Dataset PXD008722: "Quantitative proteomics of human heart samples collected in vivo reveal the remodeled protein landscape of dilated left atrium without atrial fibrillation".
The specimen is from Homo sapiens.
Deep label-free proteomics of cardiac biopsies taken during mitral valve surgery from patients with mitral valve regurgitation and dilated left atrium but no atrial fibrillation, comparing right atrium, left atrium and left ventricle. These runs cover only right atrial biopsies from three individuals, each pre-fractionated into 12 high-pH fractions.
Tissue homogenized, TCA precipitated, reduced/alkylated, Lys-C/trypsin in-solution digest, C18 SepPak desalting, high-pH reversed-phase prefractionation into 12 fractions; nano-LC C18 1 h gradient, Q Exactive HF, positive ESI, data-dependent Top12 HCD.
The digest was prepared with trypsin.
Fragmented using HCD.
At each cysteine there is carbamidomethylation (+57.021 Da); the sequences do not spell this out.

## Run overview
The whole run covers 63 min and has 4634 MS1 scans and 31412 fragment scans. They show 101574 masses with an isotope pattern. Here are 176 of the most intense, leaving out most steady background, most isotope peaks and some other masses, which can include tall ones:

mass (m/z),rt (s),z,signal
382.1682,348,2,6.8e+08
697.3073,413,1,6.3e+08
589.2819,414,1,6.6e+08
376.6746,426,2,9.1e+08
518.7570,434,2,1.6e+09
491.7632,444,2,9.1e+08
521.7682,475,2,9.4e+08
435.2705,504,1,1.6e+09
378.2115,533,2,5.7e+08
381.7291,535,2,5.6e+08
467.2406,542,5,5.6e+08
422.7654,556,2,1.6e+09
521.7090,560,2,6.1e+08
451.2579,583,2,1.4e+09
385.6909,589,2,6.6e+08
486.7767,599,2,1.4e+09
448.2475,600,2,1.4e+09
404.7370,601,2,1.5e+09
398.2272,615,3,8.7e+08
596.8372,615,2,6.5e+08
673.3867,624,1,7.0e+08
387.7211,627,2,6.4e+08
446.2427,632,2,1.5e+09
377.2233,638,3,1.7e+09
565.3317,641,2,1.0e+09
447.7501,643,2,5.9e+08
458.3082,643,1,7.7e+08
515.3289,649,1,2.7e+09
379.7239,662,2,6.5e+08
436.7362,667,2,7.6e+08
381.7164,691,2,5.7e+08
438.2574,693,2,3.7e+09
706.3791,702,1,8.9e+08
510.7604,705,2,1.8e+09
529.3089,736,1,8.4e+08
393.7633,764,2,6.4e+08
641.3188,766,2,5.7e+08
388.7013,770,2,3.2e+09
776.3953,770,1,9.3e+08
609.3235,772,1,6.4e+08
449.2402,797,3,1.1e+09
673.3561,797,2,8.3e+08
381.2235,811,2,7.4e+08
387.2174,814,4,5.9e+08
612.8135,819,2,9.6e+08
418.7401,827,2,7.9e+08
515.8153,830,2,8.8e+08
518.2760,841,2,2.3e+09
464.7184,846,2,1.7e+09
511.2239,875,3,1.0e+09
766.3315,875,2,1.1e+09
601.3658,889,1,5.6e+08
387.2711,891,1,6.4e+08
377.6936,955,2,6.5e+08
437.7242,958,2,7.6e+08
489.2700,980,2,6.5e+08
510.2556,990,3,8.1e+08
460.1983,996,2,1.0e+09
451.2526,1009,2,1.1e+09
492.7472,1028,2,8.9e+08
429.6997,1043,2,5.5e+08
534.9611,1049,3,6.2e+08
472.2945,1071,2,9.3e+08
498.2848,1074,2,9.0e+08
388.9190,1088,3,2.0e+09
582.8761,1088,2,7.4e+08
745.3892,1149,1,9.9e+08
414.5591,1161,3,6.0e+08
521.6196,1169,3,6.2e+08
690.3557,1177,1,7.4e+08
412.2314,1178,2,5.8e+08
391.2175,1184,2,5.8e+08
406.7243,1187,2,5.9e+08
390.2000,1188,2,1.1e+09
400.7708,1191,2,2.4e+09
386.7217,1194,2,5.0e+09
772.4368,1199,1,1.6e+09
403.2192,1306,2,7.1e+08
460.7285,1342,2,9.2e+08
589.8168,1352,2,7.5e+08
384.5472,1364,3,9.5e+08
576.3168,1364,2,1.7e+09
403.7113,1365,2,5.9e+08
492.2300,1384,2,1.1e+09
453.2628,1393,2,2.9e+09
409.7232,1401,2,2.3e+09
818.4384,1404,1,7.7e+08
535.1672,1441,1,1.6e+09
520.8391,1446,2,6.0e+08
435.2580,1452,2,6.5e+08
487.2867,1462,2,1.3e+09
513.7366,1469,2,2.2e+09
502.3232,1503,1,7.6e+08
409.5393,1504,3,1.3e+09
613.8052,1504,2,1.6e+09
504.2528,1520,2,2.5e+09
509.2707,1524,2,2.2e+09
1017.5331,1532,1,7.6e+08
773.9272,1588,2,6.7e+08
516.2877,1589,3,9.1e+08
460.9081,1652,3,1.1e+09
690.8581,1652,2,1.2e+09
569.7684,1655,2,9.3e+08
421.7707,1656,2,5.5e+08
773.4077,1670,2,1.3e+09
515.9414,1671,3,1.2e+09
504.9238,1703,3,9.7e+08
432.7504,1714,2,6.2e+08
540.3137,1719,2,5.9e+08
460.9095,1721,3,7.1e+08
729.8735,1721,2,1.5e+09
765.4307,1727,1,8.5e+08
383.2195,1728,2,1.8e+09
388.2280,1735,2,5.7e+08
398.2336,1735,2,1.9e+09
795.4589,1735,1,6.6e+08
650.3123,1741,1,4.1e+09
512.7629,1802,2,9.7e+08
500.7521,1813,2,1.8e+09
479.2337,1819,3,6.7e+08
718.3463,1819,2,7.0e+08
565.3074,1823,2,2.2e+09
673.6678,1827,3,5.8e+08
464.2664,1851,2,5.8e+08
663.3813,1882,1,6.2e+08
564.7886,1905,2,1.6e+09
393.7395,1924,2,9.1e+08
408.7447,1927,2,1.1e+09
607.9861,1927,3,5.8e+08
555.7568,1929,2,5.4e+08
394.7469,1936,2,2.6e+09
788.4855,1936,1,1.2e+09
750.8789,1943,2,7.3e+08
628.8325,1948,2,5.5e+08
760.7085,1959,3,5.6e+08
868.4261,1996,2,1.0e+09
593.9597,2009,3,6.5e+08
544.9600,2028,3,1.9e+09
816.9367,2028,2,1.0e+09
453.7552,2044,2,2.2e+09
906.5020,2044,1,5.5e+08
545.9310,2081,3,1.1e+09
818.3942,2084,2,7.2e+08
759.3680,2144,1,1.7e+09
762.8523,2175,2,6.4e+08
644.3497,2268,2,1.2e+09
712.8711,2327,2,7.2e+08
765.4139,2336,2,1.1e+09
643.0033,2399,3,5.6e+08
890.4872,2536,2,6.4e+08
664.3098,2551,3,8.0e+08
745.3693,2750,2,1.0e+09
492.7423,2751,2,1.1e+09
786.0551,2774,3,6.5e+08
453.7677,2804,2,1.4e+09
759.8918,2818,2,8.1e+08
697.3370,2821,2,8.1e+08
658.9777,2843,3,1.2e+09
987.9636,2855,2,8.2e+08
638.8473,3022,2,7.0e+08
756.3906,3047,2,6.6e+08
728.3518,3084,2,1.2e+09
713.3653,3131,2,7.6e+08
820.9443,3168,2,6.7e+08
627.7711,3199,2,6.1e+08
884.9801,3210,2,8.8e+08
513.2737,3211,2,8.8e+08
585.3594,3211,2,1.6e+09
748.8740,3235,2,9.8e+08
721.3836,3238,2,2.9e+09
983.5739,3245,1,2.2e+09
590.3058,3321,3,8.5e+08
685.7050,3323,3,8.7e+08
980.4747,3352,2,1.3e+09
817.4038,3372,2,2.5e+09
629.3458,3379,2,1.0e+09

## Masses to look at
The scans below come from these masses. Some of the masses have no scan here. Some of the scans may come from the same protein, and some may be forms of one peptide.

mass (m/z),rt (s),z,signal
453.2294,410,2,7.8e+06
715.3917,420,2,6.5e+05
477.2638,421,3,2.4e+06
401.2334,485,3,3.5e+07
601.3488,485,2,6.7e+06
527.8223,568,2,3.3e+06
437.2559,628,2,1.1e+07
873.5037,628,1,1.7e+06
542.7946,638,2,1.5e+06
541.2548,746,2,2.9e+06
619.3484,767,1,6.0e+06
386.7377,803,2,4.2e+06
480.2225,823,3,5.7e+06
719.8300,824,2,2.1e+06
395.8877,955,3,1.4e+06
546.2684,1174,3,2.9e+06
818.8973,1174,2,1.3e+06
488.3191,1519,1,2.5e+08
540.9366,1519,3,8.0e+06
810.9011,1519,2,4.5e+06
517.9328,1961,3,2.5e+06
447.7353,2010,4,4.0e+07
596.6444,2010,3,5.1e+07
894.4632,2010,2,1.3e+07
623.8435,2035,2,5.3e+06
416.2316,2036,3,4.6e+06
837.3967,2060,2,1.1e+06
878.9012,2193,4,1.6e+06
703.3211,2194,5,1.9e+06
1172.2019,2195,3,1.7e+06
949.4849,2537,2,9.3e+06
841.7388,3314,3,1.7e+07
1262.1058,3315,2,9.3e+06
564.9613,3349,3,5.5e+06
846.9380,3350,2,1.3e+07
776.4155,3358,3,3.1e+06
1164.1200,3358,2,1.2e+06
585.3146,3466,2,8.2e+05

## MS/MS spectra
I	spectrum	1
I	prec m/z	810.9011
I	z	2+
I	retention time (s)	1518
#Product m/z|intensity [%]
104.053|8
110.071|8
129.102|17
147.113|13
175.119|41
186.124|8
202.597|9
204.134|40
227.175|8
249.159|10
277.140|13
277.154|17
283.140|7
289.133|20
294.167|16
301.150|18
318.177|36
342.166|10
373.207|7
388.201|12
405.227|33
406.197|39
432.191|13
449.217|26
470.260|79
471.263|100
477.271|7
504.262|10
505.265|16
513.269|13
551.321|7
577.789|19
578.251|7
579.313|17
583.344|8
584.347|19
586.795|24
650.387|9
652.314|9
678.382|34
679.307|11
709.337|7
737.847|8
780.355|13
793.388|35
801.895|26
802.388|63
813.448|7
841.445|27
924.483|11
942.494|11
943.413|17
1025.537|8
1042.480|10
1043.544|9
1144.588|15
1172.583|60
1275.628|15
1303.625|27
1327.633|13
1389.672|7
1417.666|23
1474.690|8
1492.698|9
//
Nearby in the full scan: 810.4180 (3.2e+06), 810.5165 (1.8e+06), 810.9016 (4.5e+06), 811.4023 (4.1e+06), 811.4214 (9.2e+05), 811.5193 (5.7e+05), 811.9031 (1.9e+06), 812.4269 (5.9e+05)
Explained peaks: 147.113 -> y1, 204.134 -> y2, 318.177 -> y3, 449.217 -> y4, 679.307 -> y6, 780.355 -> y7, 943.413 -> y8, 1042.480 -> y9, 1327.633 -> y11, 294.167 -> b2, 579.313 -> b4, 678.382 -> b5, 841.445 -> b6, 942.494 -> b7, 1043.544 -> b8, 1172.583 -> b9, 586.795 -> b9++, 1303.625 -> b10, 652.314 -> b10++, 1417.666 -> b11, 709.337 -> b11++, 1474.690 -> b12, 737.847 -> b12++, 129.102 -> y1-H2O, 186.124 -> y2-H2O, 301.150 -> y3-NH3, 432.191 -> y4-NH3, 277.140 -> b2-NH3, 924.483 -> b7-H2O, 1025.537 -> b8-H2O, 513.269 -> b8-H2O++, 577.789 -> b9-H2O++, 551.321 -> a4, 650.387 -> a5, 813.448 -> a6, 1144.588 -> a9, 1275.628 -> a10, 1389.672 -> a11, 801.895 -> parent-H2O++, 802.388 -> parent-NH3++, 104.053 -> imm M, 110.071 -> imm H
Peptide: HRWVVYTTEMNGK
Probability: 0.99
Runners-up: n/a

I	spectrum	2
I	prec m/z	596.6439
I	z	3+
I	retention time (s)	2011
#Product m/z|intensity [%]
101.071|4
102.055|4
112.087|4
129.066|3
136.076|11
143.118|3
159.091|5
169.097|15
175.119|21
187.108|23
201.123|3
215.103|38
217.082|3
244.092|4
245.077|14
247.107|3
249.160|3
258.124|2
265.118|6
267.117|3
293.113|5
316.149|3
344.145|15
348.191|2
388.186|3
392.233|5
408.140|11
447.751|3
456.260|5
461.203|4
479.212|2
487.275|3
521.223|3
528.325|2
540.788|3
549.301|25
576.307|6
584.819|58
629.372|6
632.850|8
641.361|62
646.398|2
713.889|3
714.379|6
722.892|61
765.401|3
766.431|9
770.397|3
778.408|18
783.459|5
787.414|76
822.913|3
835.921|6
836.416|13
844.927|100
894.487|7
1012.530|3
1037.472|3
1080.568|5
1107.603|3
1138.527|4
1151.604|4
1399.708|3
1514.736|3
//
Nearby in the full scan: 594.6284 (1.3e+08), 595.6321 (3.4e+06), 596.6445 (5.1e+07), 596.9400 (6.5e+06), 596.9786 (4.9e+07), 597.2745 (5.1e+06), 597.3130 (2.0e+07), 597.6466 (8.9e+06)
Explained peaks: 175.119 -> y1, 646.398 -> y5, 783.459 -> y6, 392.233 -> y6++, 456.260 -> y7++, 549.301 -> y8++, 584.819 -> y9++, 641.361 -> y10++, 722.892 -> y11++, 787.414 -> y12++, 844.927 -> y13++, 215.103 -> b2, 344.145 -> b3, 528.325 -> y4-NH3, 629.372 -> y5-NH3, 766.431 -> y6-NH3, 894.487 -> y7-NH3, 447.751 -> y7-NH3++, 1080.568 -> y8-NH3, 540.788 -> y8-NH3++, 1151.604 -> y9-NH3, 576.307 -> y9-NH3++, 632.850 -> y10-NH3++, 713.889 -> y11-H2O++, 714.379 -> y11-NH3++, 778.408 -> y12-H2O++, 835.921 -> y13-H2O++, 836.416 -> y13-NH3++, 187.108 -> a2, 316.149 -> a3, 217.082 -> int DE-CO, 245.077 -> int DE, 258.124 -> int AW, 265.118 -> int EY-CO, 293.113 -> int EY, 348.191 -> int YLA, 408.140 -> int DEY, 521.223 -> int DEYL, 101.071 -> imm Q, 102.055 -> imm E, 112.087 -> imm R-NH3, 136.076 -> imm Y, 159.091 -> imm W
Peptide: VDEYLAWQHTTLRR
Probability: 0.99
Runners-up: n/a

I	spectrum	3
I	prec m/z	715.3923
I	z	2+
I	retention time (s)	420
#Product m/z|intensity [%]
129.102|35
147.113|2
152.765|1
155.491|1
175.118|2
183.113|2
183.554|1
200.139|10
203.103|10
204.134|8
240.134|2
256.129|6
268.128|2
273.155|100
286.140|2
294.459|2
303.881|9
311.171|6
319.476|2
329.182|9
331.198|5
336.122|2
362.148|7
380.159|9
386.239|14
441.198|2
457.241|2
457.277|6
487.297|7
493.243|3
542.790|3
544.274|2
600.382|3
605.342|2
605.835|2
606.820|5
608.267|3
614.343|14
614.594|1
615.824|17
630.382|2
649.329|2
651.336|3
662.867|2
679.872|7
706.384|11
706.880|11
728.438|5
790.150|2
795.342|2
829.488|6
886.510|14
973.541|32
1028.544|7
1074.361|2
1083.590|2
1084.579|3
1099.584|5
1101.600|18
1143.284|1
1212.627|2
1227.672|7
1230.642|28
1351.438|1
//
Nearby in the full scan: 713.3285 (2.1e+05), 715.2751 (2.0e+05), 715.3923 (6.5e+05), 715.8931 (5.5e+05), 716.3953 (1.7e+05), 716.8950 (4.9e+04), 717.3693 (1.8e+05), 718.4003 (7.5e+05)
Explained peaks: 203.103 -> y2, 331.198 -> y3, 487.297 -> y4, 600.382 -> y5, 728.438 -> y6, 829.488 -> y7, 886.510 -> y8, 973.541 -> y9, 1101.600 -> y10, 1230.642 -> y11, 615.824 -> y11++, 679.872 -> y12++, 200.139 -> b2, 329.182 -> b3, 457.241 -> b4, 544.274 -> b5, 1099.584 -> b10, 1227.672 -> b11, 614.343 -> b11++, 662.867 -> b12++, 1083.590 -> y10-H2O, 1084.579 -> y10-NH3, 542.790 -> y10-NH3++, 1212.627 -> y11-H2O, 606.820 -> y11-H2O++, 183.113 -> b2-NH3, 311.171 -> b3-H2O, 605.342 -> b11-H2O++, 605.835 -> b11-NH3++, 706.384 -> parent-H2O++, 706.880 -> parent-NH3++
Peptide: AKEQSGTQIRKPS
Probability: 0.99
Runners-up: n/a

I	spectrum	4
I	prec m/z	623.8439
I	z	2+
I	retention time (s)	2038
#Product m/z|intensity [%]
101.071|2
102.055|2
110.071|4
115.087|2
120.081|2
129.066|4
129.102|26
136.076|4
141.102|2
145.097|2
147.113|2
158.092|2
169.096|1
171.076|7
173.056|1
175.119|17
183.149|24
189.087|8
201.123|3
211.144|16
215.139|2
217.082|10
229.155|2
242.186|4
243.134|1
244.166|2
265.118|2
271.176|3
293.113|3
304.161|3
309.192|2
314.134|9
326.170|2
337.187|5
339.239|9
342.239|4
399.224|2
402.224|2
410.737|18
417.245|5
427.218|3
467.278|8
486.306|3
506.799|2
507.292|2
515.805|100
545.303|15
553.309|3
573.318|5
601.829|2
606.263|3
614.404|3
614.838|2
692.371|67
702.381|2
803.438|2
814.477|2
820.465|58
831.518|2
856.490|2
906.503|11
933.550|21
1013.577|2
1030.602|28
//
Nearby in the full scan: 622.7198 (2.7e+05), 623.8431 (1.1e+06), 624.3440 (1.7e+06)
Explained peaks: 175.119 -> y1, 304.161 -> y2, 417.245 -> y3, 545.303 -> y4, 692.371 -> y5, 820.465 -> y6, 410.737 -> y6++, 933.550 -> y7, 467.278 -> y7++, 1030.602 -> y8, 515.805 -> y8++, 573.318 -> y9++, 217.082 -> b2, 314.134 -> b3, 427.218 -> b4, 702.381 -> b6, 158.092 -> y1-NH3, 803.438 -> y6-NH3, 402.224 -> y6-NH3++, 1013.577 -> y8-NH3, 506.799 -> y8-H2O++, 507.292 -> y8-NH3++, 189.087 -> a2, 399.224 -> a4, 614.838 -> parent-H2O++, 183.149 -> int PL-CO, 211.144 -> int PL, 215.139 -> int IE-CO, 242.186 -> int LK, 243.134 -> int IE, 326.170 -> int DPL, 339.239 -> int PLK, 486.306 -> int PLKF, 101.071 -> imm Q, 102.055 -> imm E, 120.081 -> imm F
Peptide: TDPLKFQIER
Probability: 0.99
Runners-up: n/a

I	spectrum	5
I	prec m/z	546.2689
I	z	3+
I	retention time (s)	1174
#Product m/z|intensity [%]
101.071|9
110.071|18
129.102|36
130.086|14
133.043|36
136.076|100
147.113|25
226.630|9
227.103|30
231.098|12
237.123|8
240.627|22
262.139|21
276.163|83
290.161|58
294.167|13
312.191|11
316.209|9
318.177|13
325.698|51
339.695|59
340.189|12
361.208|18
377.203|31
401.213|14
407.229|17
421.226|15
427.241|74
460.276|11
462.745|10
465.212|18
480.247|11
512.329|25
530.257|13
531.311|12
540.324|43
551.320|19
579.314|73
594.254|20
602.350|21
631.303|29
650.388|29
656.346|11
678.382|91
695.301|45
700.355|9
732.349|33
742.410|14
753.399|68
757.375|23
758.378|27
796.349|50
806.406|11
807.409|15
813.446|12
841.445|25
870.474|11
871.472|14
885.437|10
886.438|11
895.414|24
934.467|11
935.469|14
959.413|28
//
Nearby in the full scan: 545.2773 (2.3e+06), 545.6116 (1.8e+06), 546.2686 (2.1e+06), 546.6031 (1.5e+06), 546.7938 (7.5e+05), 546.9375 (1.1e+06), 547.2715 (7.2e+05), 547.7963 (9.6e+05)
Compared with scan 1, the neutral mass is about 16.00 Da heavier. The peaks in common include scan 1's b2, b4, b5, b6, y1 and y3. Shifted by that mass: scan 1's y4 to 465.212, y6 to 695.301, y7 to 796.349, y8 to 959.413.
Explained peaks: 147.113 -> y1, 318.177 -> y3, 465.212 -> y4, 594.254 -> y5, 695.301 -> y6, 796.349 -> y7, 959.413 -> y8, 294.167 -> b2, 480.247 -> b3, 240.627 -> b3++, 579.314 -> b4, 290.161 -> b4++, 678.382 -> b5, 339.695 -> b5++, 841.445 -> b6, 421.226 -> b6++, 129.102 -> y1-H2O, 130.086 -> y1-NH3, 401.213 -> y4-CH4SO, 530.257 -> y5-CH4SO, 631.303 -> y6-CH4SO, 732.349 -> y7-CH4SO, 895.414 -> y8-CH4SO, 462.745 -> b7-H2O++, 551.320 -> a4, 650.388 -> a5, 813.446 -> a6, 231.098 -> int TE, 110.071 -> imm H, 136.076 -> imm Y
Peptide: HRWVVYTTEM(+15.99)NGK
Probability: 0.99
Runners-up: n/a
Likely co-fragmented peptide: RAAQLCGAGM(+15.99)AAVVDK, charge 3, m/z 545.28; its peaks: 262.139 -> y2, 361.208 -> y3, 427.241 -> b4, 460.276 -> y4, 531.311 -> y5, 540.324 -> b5, 602.350 -> y6, 700.355 -> b6, 757.375 -> b7, 806.406 -> y8, 885.437 -> b9, 934.467 -> y10

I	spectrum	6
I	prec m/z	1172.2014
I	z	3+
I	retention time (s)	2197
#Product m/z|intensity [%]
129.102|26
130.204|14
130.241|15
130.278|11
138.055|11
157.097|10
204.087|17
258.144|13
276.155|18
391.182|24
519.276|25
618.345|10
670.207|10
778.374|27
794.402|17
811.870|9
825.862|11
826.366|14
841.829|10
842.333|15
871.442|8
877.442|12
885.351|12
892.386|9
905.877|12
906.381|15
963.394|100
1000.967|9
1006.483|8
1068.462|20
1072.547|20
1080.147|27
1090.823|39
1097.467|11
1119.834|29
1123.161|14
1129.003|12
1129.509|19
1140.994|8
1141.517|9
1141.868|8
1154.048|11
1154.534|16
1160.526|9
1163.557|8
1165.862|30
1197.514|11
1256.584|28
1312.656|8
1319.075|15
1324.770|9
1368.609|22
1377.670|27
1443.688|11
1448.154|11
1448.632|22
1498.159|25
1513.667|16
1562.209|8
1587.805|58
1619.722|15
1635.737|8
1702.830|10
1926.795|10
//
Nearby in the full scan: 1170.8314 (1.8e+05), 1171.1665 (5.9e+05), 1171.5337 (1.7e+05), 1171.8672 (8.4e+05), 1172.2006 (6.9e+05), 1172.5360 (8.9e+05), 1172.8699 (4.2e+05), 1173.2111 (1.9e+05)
Explained peaks: 276.155 -> y2, 391.182 -> y3, 519.276 -> y4, 618.345 -> y5, 778.374 -> y6, 877.442 -> y7, 1006.483 -> y8, 1377.670 -> y12, 1587.805 -> y14, 794.402 -> y14++, 1702.830 -> y15, 1129.003 -> y19++, 157.097 -> b2, 871.442 -> b8, 1256.584 -> b11, 1513.667 -> b13, 825.862 -> b14++, 905.877 -> b15++, 963.394 -> b16++, 1068.462 -> b18++, 258.144 -> y2-H2O, 129.102 -> a2, 1165.862 -> parent-NH3+++, 670.207 -> int PCHCD, 826.366 -> b14++ iso1, 906.381 -> b15++ iso1, 1129.509 -> y19++ iso1
Peptide: GVSPNYPRPCQPCHCDPIGSLNEVCVKDEK via the M+2 peak
Probability: 0.99
Runners-up: n/a

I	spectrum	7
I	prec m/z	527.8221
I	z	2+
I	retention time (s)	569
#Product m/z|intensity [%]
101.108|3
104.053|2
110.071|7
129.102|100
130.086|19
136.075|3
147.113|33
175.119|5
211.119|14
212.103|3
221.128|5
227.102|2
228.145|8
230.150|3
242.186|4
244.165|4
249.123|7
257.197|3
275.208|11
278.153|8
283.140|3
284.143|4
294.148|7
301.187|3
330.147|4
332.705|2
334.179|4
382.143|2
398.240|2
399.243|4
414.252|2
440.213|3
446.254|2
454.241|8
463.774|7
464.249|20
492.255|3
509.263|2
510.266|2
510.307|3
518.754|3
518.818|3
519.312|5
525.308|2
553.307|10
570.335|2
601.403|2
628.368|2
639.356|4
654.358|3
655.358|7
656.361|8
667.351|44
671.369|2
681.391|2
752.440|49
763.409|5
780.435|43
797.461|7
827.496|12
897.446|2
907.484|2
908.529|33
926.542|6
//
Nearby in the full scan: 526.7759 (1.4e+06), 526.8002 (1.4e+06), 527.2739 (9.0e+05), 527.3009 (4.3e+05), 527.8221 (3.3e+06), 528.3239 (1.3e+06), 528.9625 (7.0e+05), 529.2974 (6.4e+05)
Explained peaks: 147.113 -> y1, 275.208 -> y2, 601.403 -> y5, 827.496 -> y7, 414.252 -> y7++, 228.145 -> b2, 454.241 -> b4, 553.307 -> b5, 667.351 -> b6, 334.179 -> b6++, 780.435 -> b7, 908.529 -> b8, 129.102 -> y1-H2O, 130.086 -> y1-NH3, 257.197 -> y2-H2O, 211.119 -> b2-NH3, 763.409 -> b7-NH3, 446.254 -> b8-NH3++, 639.356 -> a6, 752.440 -> a7, 518.818 -> parent-H2O++, 519.312 -> parent-NH3++, 227.102 -> int PE, 242.186 -> int LK, 440.213 -> int PEVN, 681.391 -> int PEVNLK, 101.108 -> imm K
Peptide: ARPEVNLKK
Probability: 0.99
Runners-up: n/a

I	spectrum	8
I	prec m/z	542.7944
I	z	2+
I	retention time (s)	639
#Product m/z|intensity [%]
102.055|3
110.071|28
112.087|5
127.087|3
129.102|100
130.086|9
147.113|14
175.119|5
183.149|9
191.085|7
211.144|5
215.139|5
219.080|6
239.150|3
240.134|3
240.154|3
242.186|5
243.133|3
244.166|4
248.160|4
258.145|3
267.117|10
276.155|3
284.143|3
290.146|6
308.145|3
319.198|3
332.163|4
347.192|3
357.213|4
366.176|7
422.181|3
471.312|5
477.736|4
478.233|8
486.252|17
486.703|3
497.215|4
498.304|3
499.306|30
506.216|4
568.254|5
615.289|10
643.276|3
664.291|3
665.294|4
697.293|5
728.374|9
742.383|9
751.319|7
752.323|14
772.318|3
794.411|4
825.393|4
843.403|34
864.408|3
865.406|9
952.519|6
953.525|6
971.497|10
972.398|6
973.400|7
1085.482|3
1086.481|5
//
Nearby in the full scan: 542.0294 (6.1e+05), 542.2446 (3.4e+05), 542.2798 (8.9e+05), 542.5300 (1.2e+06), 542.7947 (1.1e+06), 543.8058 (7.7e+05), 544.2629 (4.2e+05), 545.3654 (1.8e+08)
Explained peaks: 147.113 -> y1, 276.155 -> y2, 347.192 -> y3, 478.233 -> y4, 615.289 -> y5, 728.374 -> y6, 843.403 -> y7, 971.497 -> y8, 486.252 -> y8++, 242.186 -> b2, 357.213 -> b3, 129.102 -> y1-H2O, 130.086 -> y1-NH3, 258.145 -> y2-H2O, 825.393 -> y7-H2O, 477.736 -> y8-NH3++, 366.176 -> int DLH, 497.215 -> int DLHM, 102.055 -> imm E, 110.071 -> imm H
Peptide: IKDLHMAEK
Probability: 0.99
Runners-up: n/a

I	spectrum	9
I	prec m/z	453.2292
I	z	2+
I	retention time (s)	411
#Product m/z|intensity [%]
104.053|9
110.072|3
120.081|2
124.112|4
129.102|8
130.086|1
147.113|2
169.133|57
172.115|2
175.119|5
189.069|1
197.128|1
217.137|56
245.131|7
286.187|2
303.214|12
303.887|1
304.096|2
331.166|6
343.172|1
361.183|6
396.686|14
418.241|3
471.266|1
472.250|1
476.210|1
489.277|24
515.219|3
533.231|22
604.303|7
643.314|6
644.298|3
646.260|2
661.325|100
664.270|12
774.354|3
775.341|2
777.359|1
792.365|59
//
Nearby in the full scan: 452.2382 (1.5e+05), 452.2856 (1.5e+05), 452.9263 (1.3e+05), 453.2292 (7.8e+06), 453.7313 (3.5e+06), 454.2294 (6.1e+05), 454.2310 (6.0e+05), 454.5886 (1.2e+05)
Explained peaks: 147.113 -> y1, 303.214 -> y2, 418.241 -> y3, 489.277 -> y4, 604.303 -> y5, 661.325 -> y6, 331.166 -> y6++, 792.365 -> y7, 396.686 -> y7++, 245.131 -> b2, 129.102 -> y1-H2O, 130.086 -> y1-NH3, 286.187 -> y2-NH3, 471.266 -> y4-H2O, 472.250 -> y4-NH3, 643.314 -> y6-H2O, 644.298 -> y6-NH3, 774.354 -> y7-H2O, 775.341 -> y7-NH3, 217.137 -> a2, 189.069 -> int MG, 304.096 -> int MGD, 343.172 -> int ADR, 104.053 -> imm M
Peptide: IMGDADRK
Probability: 0.99
Runners-up: n/a

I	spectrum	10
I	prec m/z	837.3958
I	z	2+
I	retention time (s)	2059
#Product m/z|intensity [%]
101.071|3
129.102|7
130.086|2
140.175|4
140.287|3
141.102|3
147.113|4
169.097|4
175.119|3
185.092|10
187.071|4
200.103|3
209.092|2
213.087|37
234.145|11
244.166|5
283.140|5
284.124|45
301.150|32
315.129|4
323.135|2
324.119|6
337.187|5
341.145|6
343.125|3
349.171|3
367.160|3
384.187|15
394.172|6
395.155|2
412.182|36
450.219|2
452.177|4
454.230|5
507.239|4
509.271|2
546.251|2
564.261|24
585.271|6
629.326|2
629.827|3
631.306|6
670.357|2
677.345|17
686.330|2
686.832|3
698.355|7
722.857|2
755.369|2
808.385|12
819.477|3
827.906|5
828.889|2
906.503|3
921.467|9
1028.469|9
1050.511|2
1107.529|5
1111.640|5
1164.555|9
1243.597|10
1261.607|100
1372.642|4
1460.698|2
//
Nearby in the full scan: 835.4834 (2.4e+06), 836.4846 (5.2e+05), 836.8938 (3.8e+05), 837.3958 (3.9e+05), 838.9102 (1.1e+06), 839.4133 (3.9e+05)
Explained peaks: none
Peptide: unassigned

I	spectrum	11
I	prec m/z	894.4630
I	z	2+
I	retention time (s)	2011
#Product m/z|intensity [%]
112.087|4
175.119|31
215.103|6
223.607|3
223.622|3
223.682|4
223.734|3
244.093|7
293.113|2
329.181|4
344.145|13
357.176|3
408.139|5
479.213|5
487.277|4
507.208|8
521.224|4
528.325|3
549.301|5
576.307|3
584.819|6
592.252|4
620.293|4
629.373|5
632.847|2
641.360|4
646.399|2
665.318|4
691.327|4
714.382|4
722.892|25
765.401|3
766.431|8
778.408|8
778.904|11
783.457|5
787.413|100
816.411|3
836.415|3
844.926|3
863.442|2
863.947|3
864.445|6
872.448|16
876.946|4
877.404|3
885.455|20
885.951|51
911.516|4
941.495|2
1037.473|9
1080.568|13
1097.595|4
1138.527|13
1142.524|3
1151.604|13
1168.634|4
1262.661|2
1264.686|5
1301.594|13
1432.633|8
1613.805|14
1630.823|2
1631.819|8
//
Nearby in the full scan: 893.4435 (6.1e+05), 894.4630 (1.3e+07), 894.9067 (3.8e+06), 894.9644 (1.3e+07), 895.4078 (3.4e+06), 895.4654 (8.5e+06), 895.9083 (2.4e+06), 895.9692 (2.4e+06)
The same neutral mass as scan 2, in a different charge state and at about the same time. Recurring here: scan 2's y5, y6, y8++, y9++, y10++, y11++, y12++ and y13++.
Explained peaks: 175.119 -> y1, 646.399 -> y5, 783.457 -> y6, 911.516 -> y7, 1097.595 -> y8, 549.301 -> y8++, 1168.634 -> y9, 584.819 -> y9++, 641.360 -> y10++, 722.892 -> y11++, 787.413 -> y12++, 844.926 -> y13++, 215.103 -> b2, 344.145 -> b3, 507.208 -> b4, 620.293 -> b5, 691.327 -> b6, 877.404 -> b7, 1142.524 -> b9, 1613.805 -> b13, 528.325 -> y4-NH3, 629.373 -> y5-NH3, 766.431 -> y6-NH3, 1080.568 -> y8-NH3, 1151.604 -> y9-NH3, 576.307 -> y9-NH3++, 1264.686 -> y10-NH3, 632.847 -> y10-NH3++, 714.382 -> y11-NH3++, 778.408 -> y12-H2O++, 778.904 -> y12-NH3++, 836.415 -> y13-NH3++, 479.213 -> a4, 885.455 -> parent-H2O++, 885.951 -> parent-NH3++, 293.113 -> int EY, 408.139 -> int DEY, 521.224 -> int DEYL, 112.087 -> imm R-NH3
Peptide: VDEYLAWQHTTLRR
Probability: 0.99
Runners-up: n/a

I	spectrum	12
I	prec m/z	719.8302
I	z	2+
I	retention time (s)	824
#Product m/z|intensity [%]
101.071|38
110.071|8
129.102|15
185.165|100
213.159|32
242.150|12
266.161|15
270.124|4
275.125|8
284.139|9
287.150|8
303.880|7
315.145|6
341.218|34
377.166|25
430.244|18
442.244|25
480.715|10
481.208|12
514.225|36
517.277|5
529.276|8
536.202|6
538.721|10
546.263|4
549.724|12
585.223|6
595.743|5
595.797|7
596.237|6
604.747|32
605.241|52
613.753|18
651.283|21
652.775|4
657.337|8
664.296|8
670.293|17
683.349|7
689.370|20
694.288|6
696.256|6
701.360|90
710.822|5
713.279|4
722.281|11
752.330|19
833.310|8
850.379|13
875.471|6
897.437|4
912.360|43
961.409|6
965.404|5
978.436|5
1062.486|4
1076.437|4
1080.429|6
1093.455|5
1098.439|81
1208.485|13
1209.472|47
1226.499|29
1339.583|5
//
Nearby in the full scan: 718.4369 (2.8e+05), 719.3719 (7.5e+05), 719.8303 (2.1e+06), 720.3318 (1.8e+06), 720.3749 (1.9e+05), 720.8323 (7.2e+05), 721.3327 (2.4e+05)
Explained peaks: 377.166 -> y3, 514.225 -> y4, 651.283 -> y5, 752.330 -> y6, 912.360 -> y7, 1098.439 -> y8, 549.724 -> y8++, 1226.499 -> y9, 613.753 -> y9++, 1339.583 -> y10, 670.293 -> y10++, 213.159 -> b2, 341.218 -> b3, 1062.486 -> b8, 595.797 -> b9++, 1080.429 -> y8-H2O, 1208.485 -> y9-H2O, 1209.472 -> y9-NH3, 604.747 -> y9-H2O++, 605.241 -> y9-NH3++, 185.165 -> a2, 710.822 -> parent-H2O++, 242.150 -> int IQ, 266.161 -> int HK, 275.125 -> int HH, 287.150 -> int QW-CO, 315.145 -> int QW, 536.202 -> int CTHH, 585.223 -> int WCTH, 101.071 -> imm Q, 110.071 -> imm H
Peptide: VIQWCTHHKDD
Probability: 0.99
Runners-up: n/a

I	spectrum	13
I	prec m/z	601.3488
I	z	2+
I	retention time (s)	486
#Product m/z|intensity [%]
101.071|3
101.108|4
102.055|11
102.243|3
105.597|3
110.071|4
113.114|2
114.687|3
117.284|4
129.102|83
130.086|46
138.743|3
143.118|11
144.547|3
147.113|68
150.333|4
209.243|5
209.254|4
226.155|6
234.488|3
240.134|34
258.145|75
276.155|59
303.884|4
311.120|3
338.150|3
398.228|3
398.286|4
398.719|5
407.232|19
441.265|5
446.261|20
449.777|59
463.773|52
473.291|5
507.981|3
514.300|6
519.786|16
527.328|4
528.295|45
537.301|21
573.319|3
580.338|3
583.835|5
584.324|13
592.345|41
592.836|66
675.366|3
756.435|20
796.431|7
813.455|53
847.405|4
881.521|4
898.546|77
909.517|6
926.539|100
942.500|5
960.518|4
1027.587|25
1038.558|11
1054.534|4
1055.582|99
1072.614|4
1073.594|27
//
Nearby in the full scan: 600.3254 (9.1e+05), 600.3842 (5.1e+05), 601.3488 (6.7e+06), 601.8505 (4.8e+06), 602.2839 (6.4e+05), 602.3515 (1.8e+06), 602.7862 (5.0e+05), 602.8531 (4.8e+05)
Explained peaks: 147.113 -> y1, 276.155 -> y2, 446.261 -> y4, 675.366 -> y6, 960.518 -> y8, 1073.594 -> y9, 537.301 -> y9++, 398.286 -> b3, 527.328 -> b4, 756.435 -> b6, 813.455 -> b7, 407.232 -> b7++, 926.539 -> b8, 463.773 -> b8++, 1055.582 -> b9, 528.295 -> b9++, 129.102 -> y1-H2O, 130.086 -> y1-NH3, 258.145 -> y2-H2O, 942.500 -> y8-H2O, 796.431 -> b7-NH3, 398.228 -> b7-H2O++, 398.719 -> b7-NH3++, 909.517 -> b8-NH3, 1038.558 -> b9-NH3, 519.786 -> b9-NH3++, 101.108 -> a1, 898.546 -> a8, 1027.587 -> a9, 592.345 -> parent-H2O++, 592.836 -> parent-NH3++, 101.071 -> imm Q, 102.055 -> imm E
Peptide: KLRETQGIEK
Probability: 0.99
Runners-up: n/a

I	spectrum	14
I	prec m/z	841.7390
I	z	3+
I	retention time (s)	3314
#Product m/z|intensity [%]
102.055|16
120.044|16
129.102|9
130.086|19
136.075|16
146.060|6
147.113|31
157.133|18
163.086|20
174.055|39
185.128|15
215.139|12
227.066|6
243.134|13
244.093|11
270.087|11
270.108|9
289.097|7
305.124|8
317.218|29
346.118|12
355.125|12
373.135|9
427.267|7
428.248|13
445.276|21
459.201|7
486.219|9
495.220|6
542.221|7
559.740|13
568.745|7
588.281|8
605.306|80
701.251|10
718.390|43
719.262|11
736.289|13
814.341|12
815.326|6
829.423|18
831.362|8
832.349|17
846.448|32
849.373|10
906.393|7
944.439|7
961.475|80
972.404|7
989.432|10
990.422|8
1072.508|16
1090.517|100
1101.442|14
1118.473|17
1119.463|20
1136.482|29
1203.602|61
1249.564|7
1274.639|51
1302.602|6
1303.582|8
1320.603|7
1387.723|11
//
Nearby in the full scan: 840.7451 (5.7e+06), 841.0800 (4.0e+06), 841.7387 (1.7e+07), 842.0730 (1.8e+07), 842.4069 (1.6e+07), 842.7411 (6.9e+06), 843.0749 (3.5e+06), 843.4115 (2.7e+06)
Explained peaks: 147.113 -> y1, 317.218 -> y3, 445.276 -> y4, 605.306 -> y5, 718.390 -> y6, 846.448 -> y7, 961.475 -> y8, 1090.517 -> y9, 1203.602 -> y10, 1274.639 -> y11, 1387.723 -> y12, 305.124 -> b2, 736.289 -> b6, 849.373 -> b7, 906.393 -> b8, 1136.482 -> b10, 1249.564 -> b11, 1320.603 -> b12, 129.102 -> y1-H2O, 130.086 -> y1-NH3, 427.267 -> y4-H2O, 428.248 -> y4-NH3, 588.281 -> y5-NH3, 829.423 -> y7-NH3, 1072.508 -> y9-H2O, 719.262 -> b6-NH3, 831.362 -> b7-H2O, 832.349 -> b7-NH3, 989.432 -> b9-H2O, 990.422 -> b9-NH3, 1118.473 -> b10-H2O, 1119.463 -> b10-NH3, 1302.602 -> b12-H2O, 1303.582 -> b12-NH3, 163.086 -> a1, 157.133 -> int IA-CO, 185.128 -> int IA, 215.139 -> int TL, 243.134 -> int EI, 244.093 -> int DQ, 289.097 -> int CQ, 346.118 -> int CQG, 355.125 -> int EDQ-H2O, 373.135 -> int EDQ, 459.201 -> int ICQG, 486.219 -> int IEDQ, 102.055 -> imm E
Peptide: W(+3.99)NTDNTLGTEIAIEDQICQGLK
Probability: 0.90
Runners-up: n/a

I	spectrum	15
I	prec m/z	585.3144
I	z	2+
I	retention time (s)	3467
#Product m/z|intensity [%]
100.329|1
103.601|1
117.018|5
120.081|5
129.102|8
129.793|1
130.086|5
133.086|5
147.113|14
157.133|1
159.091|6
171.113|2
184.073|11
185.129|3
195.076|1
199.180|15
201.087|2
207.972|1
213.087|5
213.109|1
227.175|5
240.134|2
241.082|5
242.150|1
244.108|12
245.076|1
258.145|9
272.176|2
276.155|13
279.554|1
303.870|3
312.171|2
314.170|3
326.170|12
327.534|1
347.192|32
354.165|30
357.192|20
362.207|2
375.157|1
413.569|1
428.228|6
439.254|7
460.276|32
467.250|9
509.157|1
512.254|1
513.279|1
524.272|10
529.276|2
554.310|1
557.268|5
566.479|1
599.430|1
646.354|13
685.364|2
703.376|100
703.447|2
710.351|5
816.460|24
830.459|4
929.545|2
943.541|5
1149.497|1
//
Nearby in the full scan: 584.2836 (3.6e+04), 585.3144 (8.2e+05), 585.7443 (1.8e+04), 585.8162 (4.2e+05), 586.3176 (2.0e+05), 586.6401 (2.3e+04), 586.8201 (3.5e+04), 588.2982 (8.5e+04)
Explained peaks: 147.113 -> y1, 276.155 -> y2, 347.192 -> y3, 460.276 -> y4, 646.354 -> y5, 703.376 -> y6, 816.460 -> y7, 929.545 -> y8, 241.082 -> b2, 354.165 -> b3, 467.250 -> b4, 524.272 -> b5, 710.351 -> b6, 129.102 -> y1-H2O, 130.086 -> y1-NH3, 258.145 -> y2-H2O, 685.364 -> y6-H2O, 213.087 -> a2, 326.170 -> a3, 439.254 -> a4, 157.133 -> int LA-CO, 171.113 -> int LG, 185.129 -> int LA, 199.180 -> int LL-CO, 201.087 -> int AE, 227.175 -> int LL, 244.108 -> int GW, 314.170 -> int LAE, 357.192 -> int LGW, 428.228 -> int GWLA, 159.091 -> imm W
Peptide: (-17.03)-QELLGWLAEK
Probability: 0.99
Runners-up: n/a

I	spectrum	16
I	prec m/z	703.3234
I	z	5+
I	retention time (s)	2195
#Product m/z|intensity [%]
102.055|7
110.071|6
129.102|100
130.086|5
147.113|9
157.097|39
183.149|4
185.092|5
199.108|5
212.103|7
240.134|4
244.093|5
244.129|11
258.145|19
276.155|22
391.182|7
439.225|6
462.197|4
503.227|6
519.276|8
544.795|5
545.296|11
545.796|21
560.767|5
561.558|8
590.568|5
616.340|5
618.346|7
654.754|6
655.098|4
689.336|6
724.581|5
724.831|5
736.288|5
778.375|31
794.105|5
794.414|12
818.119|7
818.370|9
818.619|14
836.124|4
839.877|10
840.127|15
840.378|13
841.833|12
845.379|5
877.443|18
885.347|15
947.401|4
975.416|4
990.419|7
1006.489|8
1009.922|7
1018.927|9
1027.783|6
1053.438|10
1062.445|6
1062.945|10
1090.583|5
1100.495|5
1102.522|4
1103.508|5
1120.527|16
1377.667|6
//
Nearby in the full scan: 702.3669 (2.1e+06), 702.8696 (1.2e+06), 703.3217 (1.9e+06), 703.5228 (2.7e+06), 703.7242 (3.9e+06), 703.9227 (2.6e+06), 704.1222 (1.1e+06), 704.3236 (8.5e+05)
Explained peaks: 147.113 -> y1, 276.155 -> y2, 391.182 -> y3, 519.276 -> y4, 618.346 -> y5, 778.375 -> y6, 877.443 -> y7, 439.225 -> y7++, 1006.489 -> y8, 1120.527 -> y9, 560.767 -> y9++, 1377.667 -> y12, 689.336 -> y12++, 157.097 -> b2, 244.129 -> b3, 130.086 -> y1-NH3, 258.145 -> y2-H2O, 1102.522 -> y9-H2O, 1103.508 -> y9-NH3, 129.102 -> a2, 185.092 -> int SP, 212.103 -> int PN, 244.093 -> int NE, 462.197 -> int SPNY, 503.227 -> int CVKD, 102.055 -> imm E, 110.071 -> imm H
Peptide: GVSPNYPRPCQPCHCDPIGSLNEVCVKDEK
Probability: 0.90
Runners-up: n/a

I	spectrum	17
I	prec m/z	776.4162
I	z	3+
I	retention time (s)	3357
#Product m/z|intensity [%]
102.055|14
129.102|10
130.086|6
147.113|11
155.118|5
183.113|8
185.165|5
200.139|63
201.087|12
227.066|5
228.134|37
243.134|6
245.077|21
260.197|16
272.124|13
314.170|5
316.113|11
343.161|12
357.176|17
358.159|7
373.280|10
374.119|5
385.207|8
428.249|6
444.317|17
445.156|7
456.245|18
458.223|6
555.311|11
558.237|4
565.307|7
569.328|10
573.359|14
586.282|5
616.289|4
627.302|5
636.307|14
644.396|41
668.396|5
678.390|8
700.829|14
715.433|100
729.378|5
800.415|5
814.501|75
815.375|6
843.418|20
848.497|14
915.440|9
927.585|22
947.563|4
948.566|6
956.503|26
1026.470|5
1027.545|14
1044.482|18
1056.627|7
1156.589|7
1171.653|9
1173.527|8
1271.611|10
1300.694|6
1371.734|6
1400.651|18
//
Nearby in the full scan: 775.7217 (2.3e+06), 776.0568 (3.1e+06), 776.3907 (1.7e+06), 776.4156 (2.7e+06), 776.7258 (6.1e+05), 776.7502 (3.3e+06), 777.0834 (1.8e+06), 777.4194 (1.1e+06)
Explained peaks: 147.113 -> y1, 260.197 -> y2, 373.280 -> y3, 444.317 -> y4, 573.359 -> y5, 644.396 -> y6, 715.433 -> y7, 814.501 -> y8, 927.585 -> y9, 1056.627 -> y10, 1171.653 -> y11, 1300.694 -> y12, 1371.734 -> y13, 228.134 -> b2, 357.176 -> b3, 458.223 -> b4, 586.282 -> b5, 843.418 -> b7, 956.503 -> b8, 1027.545 -> b9, 1156.589 -> b10, 1271.611 -> b11, 636.307 -> b11++, 1400.651 -> b12, 700.829 -> b12++, 129.102 -> y1-H2O, 130.086 -> y1-NH3, 627.302 -> b11-H2O++, 200.139 -> a2, 201.087 -> int AE, 227.066 -> int ED-H2O, 243.134 -> int LE, 245.077 -> int ED, 272.124 -> int AAE, 314.170 -> int EIA, 316.113 -> int AED, 343.161 -> int AAEA, 358.159 -> int DEL, 374.119 -> int EDE, 385.207 -> int AEAL, 445.156 -> int AEDE, 102.055 -> imm E
Peptide: NLETQKEIAEDELVAAEALLK
Probability: 0.99
Runners-up: n/a
Likely co-fragmented peptide: QGQYSPM(+15.99)AIEEQVAVIYAGVR, charge 3, m/z 775.72; its peaks: 565.307 -> y5, 678.390 -> y6, 848.497 -> y8, 947.563 -> y9

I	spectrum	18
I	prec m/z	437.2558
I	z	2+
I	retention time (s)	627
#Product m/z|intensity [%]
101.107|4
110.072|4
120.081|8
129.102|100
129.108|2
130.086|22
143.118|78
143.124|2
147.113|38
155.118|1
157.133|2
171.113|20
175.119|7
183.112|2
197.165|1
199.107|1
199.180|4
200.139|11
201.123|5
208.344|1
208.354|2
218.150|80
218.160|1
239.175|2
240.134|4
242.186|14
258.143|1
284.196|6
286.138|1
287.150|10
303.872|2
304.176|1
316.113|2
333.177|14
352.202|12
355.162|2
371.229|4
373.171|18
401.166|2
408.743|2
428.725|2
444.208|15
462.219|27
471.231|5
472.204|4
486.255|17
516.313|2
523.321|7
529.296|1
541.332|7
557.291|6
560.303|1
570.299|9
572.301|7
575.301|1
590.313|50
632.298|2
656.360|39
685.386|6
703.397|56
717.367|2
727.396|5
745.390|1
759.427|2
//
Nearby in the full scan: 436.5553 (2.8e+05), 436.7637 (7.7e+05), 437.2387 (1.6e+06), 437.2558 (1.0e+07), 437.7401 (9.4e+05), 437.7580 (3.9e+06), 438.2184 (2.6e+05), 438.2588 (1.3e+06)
Explained peaks: 147.113 -> y1, 218.150 -> y2, 333.177 -> y3, 462.219 -> y4, 590.313 -> y5, 703.397 -> y6, 352.202 -> y6++, 408.743 -> y7++, 171.113 -> b2, 284.196 -> b3, 541.332 -> b5, 656.360 -> b6, 727.396 -> b7, 129.102 -> y1-H2O, 130.086 -> y1-NH3, 200.139 -> y2-H2O, 201.123 -> y2-NH3, 444.208 -> y4-H2O, 572.301 -> y5-H2O, 287.150 -> y5-NH3++, 685.386 -> y6-H2O, 523.321 -> b5-H2O, 143.118 -> a2, 240.134 -> int KE-H2O, 242.186 -> int LK, 258.143 -> int KE, 316.113 -> int EDA, 355.162 -> int KED-H2O, 371.229 -> int LKE, 373.171 -> int KED, 486.255 -> int LKED, 101.107 -> imm K
Peptide: GLLKEDAK
Probability: 0.99
Runners-up: n/a

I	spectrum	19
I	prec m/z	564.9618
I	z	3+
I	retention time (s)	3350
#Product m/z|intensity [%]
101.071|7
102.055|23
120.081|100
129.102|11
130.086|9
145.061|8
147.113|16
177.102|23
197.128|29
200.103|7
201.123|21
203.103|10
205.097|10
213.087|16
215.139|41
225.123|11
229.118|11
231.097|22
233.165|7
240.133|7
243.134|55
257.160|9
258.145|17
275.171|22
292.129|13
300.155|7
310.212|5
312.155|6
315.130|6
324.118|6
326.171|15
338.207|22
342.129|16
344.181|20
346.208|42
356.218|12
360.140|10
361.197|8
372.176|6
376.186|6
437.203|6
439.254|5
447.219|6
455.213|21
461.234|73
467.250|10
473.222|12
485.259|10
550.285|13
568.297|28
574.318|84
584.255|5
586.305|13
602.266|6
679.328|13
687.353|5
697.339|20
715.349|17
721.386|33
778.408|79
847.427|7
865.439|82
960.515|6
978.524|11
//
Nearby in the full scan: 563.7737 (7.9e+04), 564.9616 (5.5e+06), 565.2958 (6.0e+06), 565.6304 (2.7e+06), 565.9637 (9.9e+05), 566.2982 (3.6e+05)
Explained peaks: 147.113 -> y1, 275.171 -> y2, 346.208 -> y3, 461.234 -> y4, 574.318 -> y5, 721.386 -> y6, 361.197 -> y6++, 778.408 -> y7, 865.439 -> y8, 978.524 -> y9, 243.134 -> b2, 356.218 -> b3, 485.259 -> b4, 586.305 -> b5, 715.349 -> b6, 129.102 -> y1-H2O, 130.086 -> y1-NH3, 257.160 -> y2-H2O, 258.145 -> y2-NH3, 847.427 -> y8-H2O, 960.515 -> y9-H2O, 225.123 -> b2-H2O, 338.207 -> b3-H2O, 467.250 -> b4-H2O, 568.297 -> b5-H2O, 697.339 -> b6-H2O, 102.055 -> a1, 215.139 -> a2, 687.353 -> a6, 145.061 -> int SG, 177.102 -> int GF-CO, 200.103 -> int AQ, 201.123 -> int LS, 203.103 -> int Q(+0.98)T-CO, 205.097 -> int GF, 213.087 -> int Q(+0.98)T-H2O, 229.118 -> int LD, 231.097 -> int Q(+0.98)T, 292.129 -> int SGF, 300.155 -> int LDA, 315.130 -> int DAQ, 326.171 -> int LQ(+0.98)T-H2O, 342.129 -> int Q(+0.98)TE-H2O, 344.181 -> int LQ(+0.98)T, 360.140 -> int Q(+0.98)TE, 376.186 -> int FLD, 473.222 -> int LQ(+0.98)TE, 101.071 -> imm Q, 120.081 -> imm F
Peptide: ELLQ(+0.98)TELSGFLDAQK
Probability: 0.99
Runners-up: n/a

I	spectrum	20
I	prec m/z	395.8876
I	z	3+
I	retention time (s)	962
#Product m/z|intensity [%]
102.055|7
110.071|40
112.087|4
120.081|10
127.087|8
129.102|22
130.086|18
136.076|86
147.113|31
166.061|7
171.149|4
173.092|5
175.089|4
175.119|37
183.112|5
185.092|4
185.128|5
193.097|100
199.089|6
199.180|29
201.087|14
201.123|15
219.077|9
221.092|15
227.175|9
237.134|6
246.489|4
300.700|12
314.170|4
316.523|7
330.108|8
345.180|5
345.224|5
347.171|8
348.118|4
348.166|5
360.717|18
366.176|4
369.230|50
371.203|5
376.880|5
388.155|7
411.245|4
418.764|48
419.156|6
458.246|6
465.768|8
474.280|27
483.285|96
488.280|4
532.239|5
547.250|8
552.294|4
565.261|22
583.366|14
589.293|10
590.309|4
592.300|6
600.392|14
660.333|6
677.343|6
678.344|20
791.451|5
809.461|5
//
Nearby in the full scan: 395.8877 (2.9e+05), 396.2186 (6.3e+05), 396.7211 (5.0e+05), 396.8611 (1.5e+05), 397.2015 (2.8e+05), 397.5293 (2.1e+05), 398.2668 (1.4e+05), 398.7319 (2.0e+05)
Explained peaks: 175.119 -> y1, 600.392 -> y5, 300.700 -> y5++, 369.230 -> y6++, 418.764 -> y7++, 483.285 -> y8++, 376.880 -> y9+++, 221.092 -> b2, 583.366 -> y5-NH3, 360.717 -> y6-NH3++, 474.280 -> y8-H2O++, 193.097 -> a2, 237.134 -> int VH, 348.166 -> int EVH-H2O, 366.176 -> int EVH, 102.055 -> imm E, 110.071 -> imm H, 112.087 -> imm R-NH3, 136.076 -> imm Y
Peptide: GYEVHGIVRR
Probability: 0.99
Runners-up: n/a

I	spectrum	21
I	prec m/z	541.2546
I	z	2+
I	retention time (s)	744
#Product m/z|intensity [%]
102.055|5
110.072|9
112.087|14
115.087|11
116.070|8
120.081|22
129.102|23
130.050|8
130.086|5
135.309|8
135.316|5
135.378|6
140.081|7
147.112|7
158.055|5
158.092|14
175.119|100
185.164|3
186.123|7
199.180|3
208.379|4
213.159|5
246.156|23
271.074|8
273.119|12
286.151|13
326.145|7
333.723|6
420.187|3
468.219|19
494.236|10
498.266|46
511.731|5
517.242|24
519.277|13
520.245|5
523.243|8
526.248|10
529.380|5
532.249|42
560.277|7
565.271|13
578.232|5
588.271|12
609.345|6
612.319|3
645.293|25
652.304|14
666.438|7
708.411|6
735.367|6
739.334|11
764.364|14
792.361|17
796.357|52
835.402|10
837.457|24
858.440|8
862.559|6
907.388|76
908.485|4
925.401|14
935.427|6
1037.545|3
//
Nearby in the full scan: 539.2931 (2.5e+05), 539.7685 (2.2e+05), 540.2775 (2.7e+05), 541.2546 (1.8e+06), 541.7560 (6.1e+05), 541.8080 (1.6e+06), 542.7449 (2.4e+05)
Explained peaks: 175.119 -> y1, 494.236 -> y4, 565.271 -> y5, 652.304 -> y6, 739.334 -> y7, 796.357 -> y8, 130.050 -> b1, 286.151 -> b2, 588.271 -> b6, 645.293 -> b7, 792.361 -> b8, 907.388 -> b9, 158.092 -> y1-NH3, 273.119 -> y2-NH3, 420.187 -> y3-NH3, 935.427 -> y9-NH3, 468.219 -> y9-NH3++, 326.145 -> b3-NH3, 102.055 -> a1, 560.277 -> a6, 764.364 -> a8, 532.249 -> parent-H2O++, 112.087 -> imm R-NH3, 120.081 -> imm F
Peptide: (+42.01)-SRGSSAGFDR
Probability: 0.99
Runners-up: n/a

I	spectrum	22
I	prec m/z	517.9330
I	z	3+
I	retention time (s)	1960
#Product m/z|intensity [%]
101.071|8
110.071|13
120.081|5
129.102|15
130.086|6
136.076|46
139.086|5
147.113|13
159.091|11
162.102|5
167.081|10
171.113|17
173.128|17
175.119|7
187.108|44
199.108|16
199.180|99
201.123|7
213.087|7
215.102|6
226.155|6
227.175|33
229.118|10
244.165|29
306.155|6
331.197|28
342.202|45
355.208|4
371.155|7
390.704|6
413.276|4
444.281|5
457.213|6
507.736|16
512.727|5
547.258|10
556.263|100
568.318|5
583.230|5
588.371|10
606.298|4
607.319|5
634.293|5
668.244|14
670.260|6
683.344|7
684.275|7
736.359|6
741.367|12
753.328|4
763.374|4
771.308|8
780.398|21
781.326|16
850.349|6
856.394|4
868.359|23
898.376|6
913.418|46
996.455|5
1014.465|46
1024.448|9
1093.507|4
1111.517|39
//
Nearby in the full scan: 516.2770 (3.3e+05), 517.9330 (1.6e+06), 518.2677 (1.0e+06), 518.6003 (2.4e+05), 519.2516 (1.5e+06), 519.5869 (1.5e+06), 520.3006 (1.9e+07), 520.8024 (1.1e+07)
Explained peaks: 147.113 -> y1, 244.165 -> y2, 331.197 -> y3, 444.281 -> y4, 741.367 -> y6, 856.394 -> y7, 913.418 -> y8, 457.213 -> y8++, 1014.465 -> y9, 507.736 -> y9++, 1111.517 -> y10, 556.263 -> y10++, 227.175 -> b2, 342.202 -> b3, 129.102 -> y1-H2O, 130.086 -> y1-NH3, 226.155 -> y2-H2O, 996.455 -> y9-H2O, 1093.507 -> y10-H2O, 547.258 -> y10-H2O++, 199.180 -> a2, 171.113 -> int PT-CO, 173.128 -> int IS-CO, 187.108 -> int DV-CO, 199.108 -> int PT, 201.123 -> int IS, 215.102 -> int DV, 229.118 -> int LD, 371.155 -> int PTGD, 668.244 -> int PTGDCH, 110.071 -> imm H
Peptide: LLDVPTGDCHISPK
Probability: 0.99
Runners-up: n/a

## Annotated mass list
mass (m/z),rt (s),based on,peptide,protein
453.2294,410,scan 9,IMGDADRK,EXOG
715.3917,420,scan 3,AKEQSGTQIRKPS,EXOG
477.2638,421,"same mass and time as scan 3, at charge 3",AKEQSGTQIRKPS,EXOG
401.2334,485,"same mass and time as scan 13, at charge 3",KLRETQGIEK,CTNND1
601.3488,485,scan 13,KLRETQGIEK,CTNND1
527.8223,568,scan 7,ARPEVNLKK,LAMA2
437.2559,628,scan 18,GLLKEDAK,LAMA2
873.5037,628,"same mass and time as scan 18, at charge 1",GLLKEDAK,LAMA2
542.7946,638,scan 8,IKDLHMAEK,GOLGA4
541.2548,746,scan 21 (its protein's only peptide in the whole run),(+42.01)-SRGSSAGFDR,PSMA6 (rests on one peptide)
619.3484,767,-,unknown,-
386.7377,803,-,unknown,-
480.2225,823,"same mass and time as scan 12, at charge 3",VIQWCTHHKDD,SKP1
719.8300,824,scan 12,VIQWCTHHKDD,SKP1
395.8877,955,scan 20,GYEVHGIVRR,GMDS
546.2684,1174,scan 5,HRWVVYTTEM(+15.99)NGK,NDUFA12
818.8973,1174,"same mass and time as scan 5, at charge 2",HRWVVYTTEM(+15.99)NGK,NDUFA12
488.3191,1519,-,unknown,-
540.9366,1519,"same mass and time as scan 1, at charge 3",HRWVVYTTEMNGK,NDUFA12
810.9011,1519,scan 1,HRWVVYTTEMNGK,NDUFA12
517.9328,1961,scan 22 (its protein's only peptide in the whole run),LLDVPTGDCHISPK,MTNAP1 (rests on one peptide)
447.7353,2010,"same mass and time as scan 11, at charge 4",VDEYLAWQHTTLRR,GSTT1
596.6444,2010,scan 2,VDEYLAWQHTTLRR,GSTT1
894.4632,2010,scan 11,VDEYLAWQHTTLRR,GSTT1
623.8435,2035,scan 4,TDPLKFQIER,MRPL19
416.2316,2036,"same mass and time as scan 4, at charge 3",TDPLKFQIER,MRPL19
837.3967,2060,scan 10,unknown,-
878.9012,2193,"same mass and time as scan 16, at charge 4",GVSPNYPRPCQPCHCDPIGSLNEVCVKDEK,LAMA2
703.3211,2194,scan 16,GVSPNYPRPCQPCHCDPIGSLNEVCVKDEK,LAMA2
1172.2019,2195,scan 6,GVSPNYPRPCQPCHCDPIGSLNEVCVKDEK via the M+2 peak,LAMA2
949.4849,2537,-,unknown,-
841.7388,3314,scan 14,W(+3.99)NTDNTLGTEIAIEDQICQGLK,VDAC2
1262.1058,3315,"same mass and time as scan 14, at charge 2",W(+3.99)NTDNTLGTEIAIEDQICQGLK,VDAC2
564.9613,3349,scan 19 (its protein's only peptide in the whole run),ELLQ(+0.98)TELSGFLDAQK,S100A1 (rests on one peptide)
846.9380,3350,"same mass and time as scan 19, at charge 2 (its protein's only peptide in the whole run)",ELLQ(+0.98)TELSGFLDAQK,S100A1 (rests on one peptide)
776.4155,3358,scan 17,NLETQKEIAEDELVAAEALLK,LAMA2
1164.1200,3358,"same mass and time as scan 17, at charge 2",NLETQKEIAEDELVAAEALLK,LAMA2
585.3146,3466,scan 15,(-17.03)-QELLGWLAEK,CKAP5

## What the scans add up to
- Scans 3 and 9: 2 peptides of Nuclease EXOG, mitochondrial (EXOG, Q9Y2C4). These scans cover residues 103-110 and 356-368 of its 368 residues.
- Scans 6, 7, 16, 17 and 18: 4 peptides of Laminin subunit alpha-2 (LAMA2, P24043). These scans cover residues 402-431, 1732-1752, 1961-1968 and 2483-2491 of its 3122 residues.